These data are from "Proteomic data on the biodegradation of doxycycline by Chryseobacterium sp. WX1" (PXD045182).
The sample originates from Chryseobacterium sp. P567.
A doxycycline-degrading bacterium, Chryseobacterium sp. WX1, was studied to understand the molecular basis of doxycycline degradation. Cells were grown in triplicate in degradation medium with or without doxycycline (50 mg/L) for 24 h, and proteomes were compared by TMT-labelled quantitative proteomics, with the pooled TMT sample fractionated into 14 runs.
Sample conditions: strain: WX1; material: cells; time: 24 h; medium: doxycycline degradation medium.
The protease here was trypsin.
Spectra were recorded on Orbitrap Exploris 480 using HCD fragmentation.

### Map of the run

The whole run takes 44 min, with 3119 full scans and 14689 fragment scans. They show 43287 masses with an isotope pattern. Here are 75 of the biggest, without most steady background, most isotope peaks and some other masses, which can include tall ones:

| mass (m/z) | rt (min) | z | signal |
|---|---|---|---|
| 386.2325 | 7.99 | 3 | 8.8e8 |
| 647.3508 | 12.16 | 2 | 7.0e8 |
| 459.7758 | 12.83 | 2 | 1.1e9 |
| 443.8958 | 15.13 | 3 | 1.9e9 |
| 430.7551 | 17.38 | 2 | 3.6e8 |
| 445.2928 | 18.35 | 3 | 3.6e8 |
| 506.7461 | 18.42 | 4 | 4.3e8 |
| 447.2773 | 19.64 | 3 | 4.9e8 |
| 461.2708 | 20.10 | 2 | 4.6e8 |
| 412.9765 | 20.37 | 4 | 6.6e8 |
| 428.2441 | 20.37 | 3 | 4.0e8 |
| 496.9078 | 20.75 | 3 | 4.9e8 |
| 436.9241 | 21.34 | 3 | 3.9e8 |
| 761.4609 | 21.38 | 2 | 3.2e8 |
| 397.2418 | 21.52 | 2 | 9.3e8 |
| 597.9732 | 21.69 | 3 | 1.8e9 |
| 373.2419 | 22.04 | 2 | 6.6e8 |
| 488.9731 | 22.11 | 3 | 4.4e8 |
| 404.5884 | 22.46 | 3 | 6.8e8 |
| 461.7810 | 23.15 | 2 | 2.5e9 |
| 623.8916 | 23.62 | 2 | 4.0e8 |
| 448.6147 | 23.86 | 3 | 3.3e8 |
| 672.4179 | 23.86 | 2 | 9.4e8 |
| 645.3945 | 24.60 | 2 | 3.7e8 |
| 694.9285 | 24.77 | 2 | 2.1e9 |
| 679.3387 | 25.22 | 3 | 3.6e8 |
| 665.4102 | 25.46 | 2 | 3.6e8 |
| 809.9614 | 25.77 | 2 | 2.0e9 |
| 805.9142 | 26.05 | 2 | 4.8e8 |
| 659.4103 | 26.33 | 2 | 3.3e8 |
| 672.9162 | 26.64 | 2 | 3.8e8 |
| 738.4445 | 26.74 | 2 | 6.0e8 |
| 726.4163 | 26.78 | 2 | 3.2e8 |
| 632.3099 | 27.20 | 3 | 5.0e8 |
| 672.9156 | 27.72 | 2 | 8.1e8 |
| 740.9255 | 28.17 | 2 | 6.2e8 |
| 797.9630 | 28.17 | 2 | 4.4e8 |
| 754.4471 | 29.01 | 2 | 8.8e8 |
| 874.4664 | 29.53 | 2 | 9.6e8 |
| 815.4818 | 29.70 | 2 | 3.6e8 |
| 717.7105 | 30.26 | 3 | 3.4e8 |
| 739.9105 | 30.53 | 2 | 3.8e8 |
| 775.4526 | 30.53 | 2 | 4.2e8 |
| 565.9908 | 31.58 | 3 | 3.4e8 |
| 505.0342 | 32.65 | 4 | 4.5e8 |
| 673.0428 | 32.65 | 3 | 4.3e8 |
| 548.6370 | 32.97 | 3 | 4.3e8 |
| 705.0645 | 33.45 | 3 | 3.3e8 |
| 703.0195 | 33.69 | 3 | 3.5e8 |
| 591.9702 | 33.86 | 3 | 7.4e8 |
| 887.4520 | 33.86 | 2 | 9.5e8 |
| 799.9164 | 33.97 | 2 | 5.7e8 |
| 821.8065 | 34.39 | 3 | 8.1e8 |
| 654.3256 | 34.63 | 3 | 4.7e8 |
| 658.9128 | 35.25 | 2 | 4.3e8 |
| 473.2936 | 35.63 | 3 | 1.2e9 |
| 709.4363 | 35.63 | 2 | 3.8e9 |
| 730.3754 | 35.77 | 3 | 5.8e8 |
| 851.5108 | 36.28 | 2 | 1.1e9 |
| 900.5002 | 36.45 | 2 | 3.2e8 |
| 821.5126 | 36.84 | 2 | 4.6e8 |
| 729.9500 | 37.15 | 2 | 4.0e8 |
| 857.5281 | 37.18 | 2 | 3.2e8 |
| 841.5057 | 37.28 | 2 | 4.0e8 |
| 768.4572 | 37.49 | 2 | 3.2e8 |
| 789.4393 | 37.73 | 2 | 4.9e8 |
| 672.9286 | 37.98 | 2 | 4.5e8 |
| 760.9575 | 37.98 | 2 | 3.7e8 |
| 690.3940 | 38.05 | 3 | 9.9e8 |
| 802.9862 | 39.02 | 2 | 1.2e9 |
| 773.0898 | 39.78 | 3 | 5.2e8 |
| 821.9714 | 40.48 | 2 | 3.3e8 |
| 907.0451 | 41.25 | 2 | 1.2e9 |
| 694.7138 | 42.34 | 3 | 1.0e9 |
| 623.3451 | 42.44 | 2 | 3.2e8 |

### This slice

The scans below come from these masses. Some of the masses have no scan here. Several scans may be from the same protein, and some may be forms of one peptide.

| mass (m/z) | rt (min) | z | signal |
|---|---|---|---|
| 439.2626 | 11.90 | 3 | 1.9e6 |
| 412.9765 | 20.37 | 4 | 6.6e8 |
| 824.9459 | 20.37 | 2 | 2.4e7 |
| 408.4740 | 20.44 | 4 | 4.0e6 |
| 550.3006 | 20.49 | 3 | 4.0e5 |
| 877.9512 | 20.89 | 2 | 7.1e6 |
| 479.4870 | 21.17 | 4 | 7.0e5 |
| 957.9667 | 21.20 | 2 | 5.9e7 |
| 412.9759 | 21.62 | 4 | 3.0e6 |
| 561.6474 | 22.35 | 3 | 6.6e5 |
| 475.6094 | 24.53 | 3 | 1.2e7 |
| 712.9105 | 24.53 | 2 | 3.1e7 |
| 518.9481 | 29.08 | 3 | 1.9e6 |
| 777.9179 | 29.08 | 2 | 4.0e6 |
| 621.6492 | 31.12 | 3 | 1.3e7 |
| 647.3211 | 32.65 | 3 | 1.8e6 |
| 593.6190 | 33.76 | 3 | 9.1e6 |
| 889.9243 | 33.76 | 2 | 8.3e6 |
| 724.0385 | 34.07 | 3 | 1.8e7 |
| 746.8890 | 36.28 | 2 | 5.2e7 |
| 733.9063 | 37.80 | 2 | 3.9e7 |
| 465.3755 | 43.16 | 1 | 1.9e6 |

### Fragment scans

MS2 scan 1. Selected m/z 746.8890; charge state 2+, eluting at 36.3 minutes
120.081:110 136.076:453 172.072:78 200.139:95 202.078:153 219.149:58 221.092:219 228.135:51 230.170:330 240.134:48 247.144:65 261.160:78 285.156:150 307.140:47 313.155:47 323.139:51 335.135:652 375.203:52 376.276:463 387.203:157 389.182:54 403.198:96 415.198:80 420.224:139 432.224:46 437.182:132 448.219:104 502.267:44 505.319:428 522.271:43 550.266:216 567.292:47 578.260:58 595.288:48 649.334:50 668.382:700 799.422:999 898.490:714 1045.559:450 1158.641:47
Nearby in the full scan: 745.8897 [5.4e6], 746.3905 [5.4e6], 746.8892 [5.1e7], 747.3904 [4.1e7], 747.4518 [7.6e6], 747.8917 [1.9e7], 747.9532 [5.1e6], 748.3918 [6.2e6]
Ions assigned: y1 at 376.276, y2 at 505.319, y3 at 668.382, y4 at 799.422, y5 at 898.490, y6 at 1045.559, y7 at 1158.641, b2 at 221.092, b3 at 335.135, b4 at 448.219, b5 at 595.288, b5-NH3 at 578.260, a3 at 307.140, a4 at 420.224, a5 at 567.292, internal GN at 172.072, internal NL-CO at 200.139, internal FV-CO at 219.149, internal NL at 228.135, internal FV at 247.144, internal LF at 261.160, internal GNL at 285.156, internal NLF at 375.203, internal GNLF at 432.224, Imm-F at 120.081, Imm-Y at 136.076, tag ion at 230.170
Proposed peptide: YGNLFVMYEK[+229.1629]
Conf.: confident, 99%
Next best: none

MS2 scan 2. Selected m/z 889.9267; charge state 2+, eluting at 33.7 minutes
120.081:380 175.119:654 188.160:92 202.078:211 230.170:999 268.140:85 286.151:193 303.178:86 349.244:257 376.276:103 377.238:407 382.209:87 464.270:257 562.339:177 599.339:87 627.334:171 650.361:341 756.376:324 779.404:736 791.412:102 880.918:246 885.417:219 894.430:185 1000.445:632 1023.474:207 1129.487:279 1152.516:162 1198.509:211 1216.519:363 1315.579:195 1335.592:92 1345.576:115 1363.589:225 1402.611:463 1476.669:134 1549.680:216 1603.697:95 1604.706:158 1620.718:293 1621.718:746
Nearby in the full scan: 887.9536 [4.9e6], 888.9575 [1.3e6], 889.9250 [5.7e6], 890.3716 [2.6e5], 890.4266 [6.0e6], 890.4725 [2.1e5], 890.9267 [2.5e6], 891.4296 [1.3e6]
Ions assigned: y1 at 175.119, y2 at 303.178, y5 at 650.361, y6 at 779.404, y7 at 894.430, y8 at 1023.474, y9 at 1152.516, y10 at 1315.579, y11 at 1402.611, b1 at 377.238, b2 at 464.270, b3 at 627.334, b4 at 756.376, b5 at 885.417, b6 at 1000.445, b7 at 1129.487, b8 at 1216.519, b9 at 1363.589, b10 at 1476.669, y2-NH3 at 286.151, b8-H2O at 1198.509, b9-H2O at 1345.576, a1 at 349.244, a3 at 599.339, a9 at 1335.592, p-H2O^2+ at 880.918, Imm-F at 120.081, tag ion at 230.170
Proposed peptide: [+229.1629]-FSYEEDESFLQR
Conf.: confident, 99%
Next best: none

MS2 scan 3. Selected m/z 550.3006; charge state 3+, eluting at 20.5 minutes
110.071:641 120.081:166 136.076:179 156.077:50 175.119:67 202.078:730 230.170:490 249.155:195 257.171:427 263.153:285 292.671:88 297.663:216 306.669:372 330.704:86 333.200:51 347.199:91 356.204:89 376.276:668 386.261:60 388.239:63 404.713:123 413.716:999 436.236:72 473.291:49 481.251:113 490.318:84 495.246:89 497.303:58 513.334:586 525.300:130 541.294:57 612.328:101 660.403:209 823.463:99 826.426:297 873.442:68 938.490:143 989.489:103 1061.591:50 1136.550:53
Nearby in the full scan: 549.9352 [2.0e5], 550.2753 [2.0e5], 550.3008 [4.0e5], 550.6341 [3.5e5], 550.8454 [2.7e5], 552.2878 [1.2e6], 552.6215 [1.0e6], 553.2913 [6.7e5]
Ions assigned: y1 at 376.276, y2 at 513.334, y2^2+ at 257.171, y3 at 660.403, y3^2+ at 330.704, y4 at 823.463, y5 at 938.490, b2 at 388.239, b3 at 525.300, b3^2+ at 263.153, b4 at 612.328, b4^2+ at 306.669, b5^2+ at 356.204, b6 at 826.426, b6^2+ at 413.716, b7 at 989.489, b7^2+ at 495.246, b8 at 1136.550, b4-H2O^2+ at 297.663, b5-H2O^2+ at 347.199, b6-H2O^2+ at 404.713, a3 at 497.303, Imm-H at 110.071, Imm-F at 120.081, Imm-Y at 136.076, tag ion at 230.170
Proposed peptide: [+229.1629]-GTHSVDYFHK[+229.1629]
Conf.: confident, 99%
Next best: none

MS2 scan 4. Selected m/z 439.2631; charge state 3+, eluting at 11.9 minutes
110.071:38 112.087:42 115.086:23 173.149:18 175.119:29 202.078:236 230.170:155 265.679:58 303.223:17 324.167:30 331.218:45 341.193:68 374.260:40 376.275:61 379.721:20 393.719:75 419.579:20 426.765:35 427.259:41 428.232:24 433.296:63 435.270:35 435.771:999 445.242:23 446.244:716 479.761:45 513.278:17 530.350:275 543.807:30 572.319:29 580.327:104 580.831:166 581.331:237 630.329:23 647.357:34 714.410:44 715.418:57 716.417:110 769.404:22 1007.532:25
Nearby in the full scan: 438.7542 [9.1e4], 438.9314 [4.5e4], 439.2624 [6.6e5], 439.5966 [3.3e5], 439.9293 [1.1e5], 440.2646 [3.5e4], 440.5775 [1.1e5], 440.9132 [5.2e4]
Ions assigned: y1 at 376.275, y2 at 433.296, y3 at 530.350, y3^2+ at 265.679, y6^2+ at 435.771, b1 at 331.218, b2 at 446.244, b4 at 630.329, b5^2+ at 393.719, y6-H2O^2+ at 426.765, y6-NH3^2+ at 427.259, b2-H2O at 428.232, b5-NH3 at 769.404, a1 at 303.223, internal PSR at 341.193, Imm-R-NH3 at 112.087, tag ion at 230.170
Proposed peptide: [+229.1629]-TDPSRPGK[+229.1629]
Conf.: confident, 99%
Next best: none

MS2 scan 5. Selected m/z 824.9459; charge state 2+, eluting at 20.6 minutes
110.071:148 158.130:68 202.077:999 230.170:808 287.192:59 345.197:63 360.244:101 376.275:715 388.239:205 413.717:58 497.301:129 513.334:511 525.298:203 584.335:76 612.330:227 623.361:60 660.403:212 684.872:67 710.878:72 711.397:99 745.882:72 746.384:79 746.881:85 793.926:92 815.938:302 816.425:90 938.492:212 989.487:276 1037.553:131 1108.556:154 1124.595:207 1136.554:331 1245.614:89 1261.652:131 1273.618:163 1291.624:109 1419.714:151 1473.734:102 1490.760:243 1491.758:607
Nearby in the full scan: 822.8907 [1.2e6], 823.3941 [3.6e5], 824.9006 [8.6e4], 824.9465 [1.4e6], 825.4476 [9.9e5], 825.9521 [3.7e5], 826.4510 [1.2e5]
The same neutral mass as scan 3, in a different charge state and at about the same time. Shared peaks include scan 3's b4, b6^2+, b7, b8, y1, y2, y3 and y5.
Ions assigned: y1 at 376.275, y2 at 513.334, y3 at 660.403, y5 at 938.492, y6 at 1037.553, y7 at 1124.595, y8 at 1261.652, b1 at 287.192, b2 at 388.239, b3 at 525.298, b4 at 612.330, b5 at 711.397, b6^2+ at 413.717, b7 at 989.487, b8 at 1136.554, b9 at 1273.618, a2 at 360.244, a3 at 497.301, a4 at 584.335, a8 at 1108.556, a9 at 1245.614, p-H2O^2+ at 815.938, p-NH3^2+ at 816.425, Imm-H at 110.071, tag ion at 230.170
Proposed peptide: [+229.1629]-GTHSVDYFHK[+229.1629]
Conf.: confident, 99%
Next best: none

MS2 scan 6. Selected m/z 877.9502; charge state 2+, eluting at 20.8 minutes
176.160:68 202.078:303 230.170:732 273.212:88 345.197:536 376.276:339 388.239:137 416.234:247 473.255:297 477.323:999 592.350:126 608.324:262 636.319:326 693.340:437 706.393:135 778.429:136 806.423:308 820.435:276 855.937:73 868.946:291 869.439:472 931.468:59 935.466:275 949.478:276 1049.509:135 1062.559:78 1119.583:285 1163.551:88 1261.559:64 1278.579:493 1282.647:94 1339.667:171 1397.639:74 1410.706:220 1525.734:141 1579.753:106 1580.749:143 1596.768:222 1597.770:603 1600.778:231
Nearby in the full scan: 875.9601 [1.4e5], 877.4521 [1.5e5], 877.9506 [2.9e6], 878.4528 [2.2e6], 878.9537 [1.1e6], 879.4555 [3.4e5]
Ions assigned: y1 at 376.276, y2 at 477.323, y3 at 592.350, y4 at 706.393, y5 at 820.435, y6 at 949.478, y7 at 1062.559, y8 at 1119.583, y9 at 1282.647, y10 at 1339.667, y11 at 1410.706, b1 at 345.197, b2 at 416.234, b3 at 473.255, b4 at 636.319, b5 at 693.340, b6 at 806.423, b7 at 935.466, b8 at 1049.509, b9 at 1163.551, b10 at 1278.579, y6-H2O at 931.468, b10-NH3 at 1261.559, a2 at 388.239, a4 at 608.324, a6 at 778.429, p-H2O^2+ at 868.946, p-NH3^2+ at 869.439, tag ion at 230.170
Proposed peptide: [+229.1629]-DAGYGIENNDTK[+229.1629]
Conf.: confident, 99%
Next best: none

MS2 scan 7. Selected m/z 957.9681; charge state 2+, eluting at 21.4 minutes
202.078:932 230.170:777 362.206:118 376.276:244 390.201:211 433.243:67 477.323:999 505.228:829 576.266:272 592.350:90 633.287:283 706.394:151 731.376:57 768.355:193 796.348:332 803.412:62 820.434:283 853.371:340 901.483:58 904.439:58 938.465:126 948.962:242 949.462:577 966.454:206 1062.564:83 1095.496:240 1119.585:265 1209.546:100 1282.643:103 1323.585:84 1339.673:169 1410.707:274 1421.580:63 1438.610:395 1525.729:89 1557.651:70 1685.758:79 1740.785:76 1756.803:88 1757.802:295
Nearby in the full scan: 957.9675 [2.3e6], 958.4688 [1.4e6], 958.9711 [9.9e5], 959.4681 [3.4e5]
Against scan 6, the neutral mass is about 160.04 Da heavier. Shared peaks include scan 6's y3, y4, y5, y7, y8, y9, y10 and y11. Shifted by that mass: that scan's b1 to 505.228 (b2 here), b2 to 576.266 (b3 here), b3 to 633.287 (b4 here), b4 to 796.348 (b5 here), b5 to 853.371 (b6 here).
Ions assigned: y1 at 376.276, y2 at 477.323, y3 at 592.350, y4 at 706.394, y5 at 820.434, y7 at 1062.564, y8 at 1119.585, y9 at 1282.643, y10 at 1339.673, y11 at 1410.707, y12 at 1525.729, b1 at 390.201, b2 at 505.228, b3 at 576.266, b4 at 633.287, b5 at 796.348, b6 at 853.371, b7 at 966.454, b8 at 1095.496, b9 at 1209.546, b10 at 1323.585, b11 at 1438.610, y5-NH3 at 803.412, b11-NH3 at 1421.580, a1 at 362.206, a5 at 768.355, a7 at 938.465, p-H2O^2+ at 948.962, tag ion at 230.170
Proposed peptide: [+229.1629]-C[+57.0215]DAGYGIENNDTK[+229.1629]
Conf.: confident, 99%
Next best: none

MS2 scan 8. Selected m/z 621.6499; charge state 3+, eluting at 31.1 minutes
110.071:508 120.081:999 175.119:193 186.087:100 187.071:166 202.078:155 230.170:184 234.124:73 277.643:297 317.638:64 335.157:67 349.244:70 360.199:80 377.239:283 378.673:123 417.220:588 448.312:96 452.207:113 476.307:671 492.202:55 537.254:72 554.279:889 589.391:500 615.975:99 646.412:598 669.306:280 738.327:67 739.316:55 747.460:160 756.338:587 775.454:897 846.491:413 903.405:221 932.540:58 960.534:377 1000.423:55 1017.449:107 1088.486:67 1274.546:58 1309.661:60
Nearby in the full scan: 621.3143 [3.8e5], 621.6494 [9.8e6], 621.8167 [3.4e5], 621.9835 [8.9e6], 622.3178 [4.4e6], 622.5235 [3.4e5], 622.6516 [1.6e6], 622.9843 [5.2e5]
Ions assigned: y1 at 175.119, y3 at 360.199, y4 at 417.220, y5 at 554.279, y5^2+ at 277.643, y6 at 669.306, y6^2+ at 335.157, y7 at 756.338, y7^2+ at 378.673, y8 at 903.405, y8^2+ at 452.207, y9 at 1017.449, y10 at 1088.486, y12 at 1274.546, b1 at 377.239, b2 at 476.307, b3 at 589.391, b4 at 646.412, b5 at 775.454, b6 at 846.491, b7 at 960.534, b10 at 1309.661, y5-NH3 at 537.254, y7-H2O at 738.327, y7-NH3 at 739.316, y9-NH3 at 1000.423, a1 at 349.244, a2 at 448.312, a5 at 747.460, a7 at 932.540, p-NH3^3+ at 615.975, internal AN at 186.087, internal GE at 187.071, Imm-H at 110.071, Imm-F at 120.081, tag ion at 230.170
Proposed peptide: [+229.1629]-FVIGEANFSDHGANR
Conf.: confident, 99%
Next best: none

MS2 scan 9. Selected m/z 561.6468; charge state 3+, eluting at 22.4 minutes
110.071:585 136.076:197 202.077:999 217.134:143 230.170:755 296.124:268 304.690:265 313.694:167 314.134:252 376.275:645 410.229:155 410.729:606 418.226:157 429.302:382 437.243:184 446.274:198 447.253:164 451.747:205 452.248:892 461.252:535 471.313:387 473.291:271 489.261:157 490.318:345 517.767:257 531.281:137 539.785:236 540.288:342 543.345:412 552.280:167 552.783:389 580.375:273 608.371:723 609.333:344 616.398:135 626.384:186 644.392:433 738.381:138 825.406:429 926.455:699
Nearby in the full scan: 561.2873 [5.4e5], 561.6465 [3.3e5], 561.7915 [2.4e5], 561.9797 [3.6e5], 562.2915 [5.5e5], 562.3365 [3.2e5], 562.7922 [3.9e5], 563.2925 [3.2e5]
Ions assigned: y4 at 446.274, y5 at 609.333, y6 at 738.381, y7 at 825.406, y8 at 926.455, b2 at 429.302, b3 at 543.345, b4 at 644.392, b7^2+ at 473.291, b4-H2O at 626.384, b4-H2O^2+ at 313.694, a4 at 616.398, Imm-Y at 136.076, tag ion at 230.170
Proposed peptide: K[+229.1629]ANTLTSEYLTGR
Conf.: confident, 99%
Next best: none

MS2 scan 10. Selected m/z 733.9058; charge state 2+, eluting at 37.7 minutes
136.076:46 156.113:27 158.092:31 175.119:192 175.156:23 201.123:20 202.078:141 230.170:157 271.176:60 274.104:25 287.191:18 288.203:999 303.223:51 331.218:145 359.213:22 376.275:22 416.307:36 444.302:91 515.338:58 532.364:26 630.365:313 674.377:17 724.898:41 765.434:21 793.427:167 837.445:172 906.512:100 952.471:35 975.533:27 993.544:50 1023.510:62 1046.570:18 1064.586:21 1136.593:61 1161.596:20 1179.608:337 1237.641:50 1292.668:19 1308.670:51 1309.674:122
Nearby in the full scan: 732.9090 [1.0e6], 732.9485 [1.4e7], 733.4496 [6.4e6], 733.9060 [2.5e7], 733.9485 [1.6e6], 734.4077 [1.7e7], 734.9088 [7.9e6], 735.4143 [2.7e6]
Ions assigned: y1 at 175.119, y2 at 288.203, y6 at 674.377, y7 at 837.445, y8 at 952.471, y9 at 1023.510, y10 at 1136.593, b1 at 331.218, b2 at 444.302, b3 at 515.338, b4 at 630.365, b5 at 793.427, b6 at 906.512, b7 at 993.544, b8 at 1064.586, b9 at 1179.608, y1-NH3 at 158.092, y2-NH3 at 271.176, b7-H2O at 975.533, b8-H2O at 1046.570, b9-H2O at 1161.596, a1 at 303.223, a2 at 416.307, a5 at 765.434, p-H2O^2+ at 724.898, internal LS at 201.123, internal SAD at 274.104, Imm-Y at 136.076, tag ion at 230.170
Proposed peptide: [+229.1629]-TIADYLSADIR
Conf.: confident, 99%
Next best: none

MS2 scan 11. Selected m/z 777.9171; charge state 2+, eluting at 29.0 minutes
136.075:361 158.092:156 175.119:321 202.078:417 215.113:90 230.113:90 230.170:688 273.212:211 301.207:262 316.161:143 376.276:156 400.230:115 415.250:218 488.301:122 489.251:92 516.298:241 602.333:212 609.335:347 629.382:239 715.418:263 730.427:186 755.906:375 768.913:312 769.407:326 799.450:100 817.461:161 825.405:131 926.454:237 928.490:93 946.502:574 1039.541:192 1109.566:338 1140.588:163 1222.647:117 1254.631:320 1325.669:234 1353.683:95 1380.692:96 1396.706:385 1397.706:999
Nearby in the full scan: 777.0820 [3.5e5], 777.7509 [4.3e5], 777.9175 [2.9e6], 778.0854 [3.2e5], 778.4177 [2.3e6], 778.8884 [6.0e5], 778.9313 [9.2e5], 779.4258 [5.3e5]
Against scan 9, this peptide measures about 128.10 Da lighter. Shared peaks include that scan's y5, y7 and y8. Shifted by that mass: scan 9's b2 to 301.207 (b1 here), b3 to 415.250 (b2 here), b4 to 516.298 (b3 here).
Ions assigned: y1 at 175.119, y5 at 609.335, y7 at 825.405, y8 at 926.454, y9 at 1039.541, y10 at 1140.588, y11 at 1254.631, b1 at 301.207, b2 at 415.250, b3 at 516.298, b4 at 629.382, b5 at 730.427, b6 at 817.461, b7 at 946.502, b8 at 1109.566, b9 at 1222.647, y1-NH3 at 158.092, y2-NH3 at 215.113, y3-NH3 at 316.161, b6-H2O at 799.450, b7-H2O at 928.490, a1 at 273.212, a3 at 488.301, p-H2O^2+ at 768.913, p-NH3^2+ at 769.407, Imm-Y at 136.075, tag ion at 230.170
Proposed peptide: [+229.1629]-ANTLTSEYLTGR
Conf.: confident, 99%
Next best: none

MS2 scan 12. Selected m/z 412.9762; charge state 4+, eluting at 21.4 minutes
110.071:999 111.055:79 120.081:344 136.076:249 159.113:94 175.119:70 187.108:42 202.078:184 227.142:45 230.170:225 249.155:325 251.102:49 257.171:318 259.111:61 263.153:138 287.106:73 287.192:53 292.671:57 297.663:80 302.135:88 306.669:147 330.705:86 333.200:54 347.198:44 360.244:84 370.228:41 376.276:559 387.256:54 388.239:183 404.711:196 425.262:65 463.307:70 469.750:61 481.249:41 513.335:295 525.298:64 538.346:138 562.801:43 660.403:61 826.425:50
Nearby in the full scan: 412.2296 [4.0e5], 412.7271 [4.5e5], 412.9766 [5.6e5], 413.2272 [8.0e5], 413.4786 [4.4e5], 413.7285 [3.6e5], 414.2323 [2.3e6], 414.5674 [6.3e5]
Same neutral mass as scan 5, at another charge. Recurring here: that scan's b1, b2, b3, y1, y2 and y3.
Ions assigned: y1 at 376.276, y2 at 513.335, y2^2+ at 257.171, y3 at 660.403, y3^2+ at 330.705, y5^2+ at 469.750, y7^2+ at 562.801, b1 at 287.192, b2 at 388.239, b3 at 525.298, b3^2+ at 263.153, b4^2+ at 306.669, b6 at 826.425, b2-H2O at 370.228, b4-H2O^2+ at 297.663, b5-H2O^2+ at 347.198, b6-H2O^2+ at 404.711, a2 at 360.244, internal SV-CO at 159.113, internal SV at 187.108, internal SVD at 302.135, Imm-H at 110.071, Imm-F at 120.081, Imm-Y at 136.076, tag ion at 230.170
Proposed peptide: [+229.1629]-GTHSVDYFHK[+229.1629]
Conf.: confident, 99%
Next best: none

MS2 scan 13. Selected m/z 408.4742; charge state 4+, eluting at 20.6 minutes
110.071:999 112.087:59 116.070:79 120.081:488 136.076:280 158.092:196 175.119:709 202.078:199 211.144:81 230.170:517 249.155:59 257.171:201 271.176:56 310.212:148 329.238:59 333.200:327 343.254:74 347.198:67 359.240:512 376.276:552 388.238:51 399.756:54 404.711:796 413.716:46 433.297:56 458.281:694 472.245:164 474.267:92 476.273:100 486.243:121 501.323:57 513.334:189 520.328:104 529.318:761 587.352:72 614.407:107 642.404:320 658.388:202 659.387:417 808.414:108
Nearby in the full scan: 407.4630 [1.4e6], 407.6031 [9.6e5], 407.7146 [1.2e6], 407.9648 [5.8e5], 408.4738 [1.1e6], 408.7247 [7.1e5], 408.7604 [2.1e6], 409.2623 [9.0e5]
Ions assigned: none
Proposed peptide: unknown

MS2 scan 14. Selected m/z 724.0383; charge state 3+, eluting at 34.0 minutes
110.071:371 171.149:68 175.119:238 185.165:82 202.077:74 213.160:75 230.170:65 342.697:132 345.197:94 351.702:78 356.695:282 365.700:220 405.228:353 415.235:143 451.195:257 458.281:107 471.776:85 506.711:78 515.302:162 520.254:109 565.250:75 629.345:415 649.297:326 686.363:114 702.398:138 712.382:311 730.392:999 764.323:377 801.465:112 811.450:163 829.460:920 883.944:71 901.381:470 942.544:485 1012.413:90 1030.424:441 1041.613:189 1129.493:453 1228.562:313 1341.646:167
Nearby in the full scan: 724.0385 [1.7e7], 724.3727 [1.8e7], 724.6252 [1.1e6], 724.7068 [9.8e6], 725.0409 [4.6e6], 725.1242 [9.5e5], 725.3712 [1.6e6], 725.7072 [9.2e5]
Ions assigned: y1 at 175.119, y3 at 405.228, y4 at 520.254, y5 at 649.297, y6 at 764.323, y7 at 901.381, y7^2+ at 451.195, y8 at 1030.424, y9 at 1129.493, y9^2+ at 565.250, y10 at 1228.562, y11 at 1341.646, b1 at 345.197, b2 at 458.281, b3 at 515.302, b4 at 629.345, b5 at 730.392, b6 at 829.460, b7 at 942.544, b8 at 1041.613, y8-H2O at 1012.413, y8-H2O^2+ at 506.711, b5-H2O at 712.382, b6-H2O at 811.450, a5 at 702.398, a6 at 801.465, internal VI-CO at 185.165, internal VI at 213.160, Imm-H at 110.071, tag ion at 230.170
Proposed peptide: [+229.1629]-DLGNTVIVVEHDEDVMR
Conf.: confident, 99%
Next best: none

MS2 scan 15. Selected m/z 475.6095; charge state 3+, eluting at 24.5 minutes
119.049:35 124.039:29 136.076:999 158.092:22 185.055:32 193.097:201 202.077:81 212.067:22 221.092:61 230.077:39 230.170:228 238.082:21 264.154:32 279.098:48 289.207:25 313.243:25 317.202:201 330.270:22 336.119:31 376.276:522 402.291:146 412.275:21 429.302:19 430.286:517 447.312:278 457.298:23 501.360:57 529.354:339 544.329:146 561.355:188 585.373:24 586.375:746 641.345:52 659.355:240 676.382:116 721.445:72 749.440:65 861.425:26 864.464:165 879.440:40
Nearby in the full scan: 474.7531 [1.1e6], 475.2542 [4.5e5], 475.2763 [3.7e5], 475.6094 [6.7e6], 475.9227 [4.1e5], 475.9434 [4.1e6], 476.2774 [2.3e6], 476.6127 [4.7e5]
Ions assigned: y1 at 376.276, y2 at 447.312, y3 at 561.355, y4 at 676.382, b1 at 317.202, b2 at 430.286, b3 at 529.354, b4 at 586.375, b5 at 749.440, b6 at 864.464, y2-H2O at 429.302, y3-NH3 at 544.329, y4-NH3 at 659.355, y6-NH3 at 879.440, b2-H2O at 412.275, a1 at 289.207, a2 at 402.291, a3 at 501.360, a5 at 721.445, internal GY-CO at 193.097, internal GY at 221.092, internal DN at 230.077, internal YD at 279.098, internal GYD at 336.119, Imm-Y at 136.076, tag ion at 230.170
Proposed peptide: [+229.1629]-SIVGYDNAK[+229.1629]
Conf.: confident, 99%
Next best: none

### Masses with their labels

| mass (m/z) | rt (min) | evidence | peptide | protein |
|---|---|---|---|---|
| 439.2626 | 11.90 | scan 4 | [+229.1629]-TDPSRPGK[+229.1629] | DUF1579 domain-containing protein (A0A411DS50) |
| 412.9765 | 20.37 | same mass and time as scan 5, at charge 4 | [+229.1629]-GTHSVDYFHK[+229.1629] | succinate dehydrogenase (A0A411DI48) |
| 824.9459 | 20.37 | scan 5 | [+229.1629]-GTHSVDYFHK[+229.1629] | succinate dehydrogenase (A0A411DI48) |
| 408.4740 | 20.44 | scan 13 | unassigned | - |
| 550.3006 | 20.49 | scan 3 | [+229.1629]-GTHSVDYFHK[+229.1629] | succinate dehydrogenase (A0A411DI48) |
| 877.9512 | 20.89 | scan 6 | [+229.1629]-DAGYGIENNDTK[+229.1629] | succinate dehydrogenase (A0A411DI48) |
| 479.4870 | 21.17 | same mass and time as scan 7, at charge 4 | [+229.1629]-C[+57.0215]DAGYGIENNDTK[+229.1629] | succinate dehydrogenase (A0A411DI48) |
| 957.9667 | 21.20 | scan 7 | [+229.1629]-C[+57.0215]DAGYGIENNDTK[+229.1629] | succinate dehydrogenase (A0A411DI48) |
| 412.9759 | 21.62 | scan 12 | [+229.1629]-GTHSVDYFHK[+229.1629] | succinate dehydrogenase (A0A411DI48) |
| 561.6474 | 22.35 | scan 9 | K[+229.1629]ANTLTSEYLTGR | uvrA |
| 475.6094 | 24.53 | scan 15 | [+229.1629]-SIVGYDNAK[+229.1629] | DUF1579 domain-containing protein (A0A411DS50) |
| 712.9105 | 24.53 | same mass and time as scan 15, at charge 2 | [+229.1629]-SIVGYDNAK[+229.1629] | DUF1579 domain-containing protein (A0A411DS50) |
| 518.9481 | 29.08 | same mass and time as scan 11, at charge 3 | [+229.1629]-ANTLTSEYLTGR | uvrA |
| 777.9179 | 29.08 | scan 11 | [+229.1629]-ANTLTSEYLTGR | uvrA |
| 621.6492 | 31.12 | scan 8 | [+229.1629]-FVIGEANFSDHGANR | succinate dehydrogenase (A0A411DI48) |
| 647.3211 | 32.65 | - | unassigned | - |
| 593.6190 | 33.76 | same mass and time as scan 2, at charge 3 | [+229.1629]-FSYEEDESFLQR | uvrA |
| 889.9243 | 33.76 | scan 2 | [+229.1629]-FSYEEDESFLQR | uvrA |
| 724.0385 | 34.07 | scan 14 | [+229.1629]-DLGNTVIVVEHDEDVMR | uvrA |
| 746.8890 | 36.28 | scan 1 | YGNLFVMYEK[+229.1629] | succinate dehydrogenase (A0A411DI48) |
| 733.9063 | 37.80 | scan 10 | [+229.1629]-TIADYLSADIR | succinate dehydrogenase (A0A411DI48) |
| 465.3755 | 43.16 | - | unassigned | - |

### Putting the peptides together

- Scans 1, 3, 5, 6, 7, 8, 10 and 12: 6 peptides of succinate dehydrogenase (EU348_02085, A0A411DI48, Chryseobacterium indologenes). These scans cover residues 349-361, 405-414, 452-466, 486-496 and 526-535 of its 670 residues.
- Scans 2, 9, 11 and 14: 4 peptides of UvrABC system protein A (uvrA, A0A411DTQ2, Chryseobacterium indologenes). These scans cover residues 217-228, 525-541 and 571-583 of its 930 residues.
- Scans 4 and 15: 2 peptides of DUF1579 domain-containing protein (EU348_19245, A0A411DS50, Chryseobacterium indologenes). These scans cover residues 120-128 and 164-171 of its 213 residues.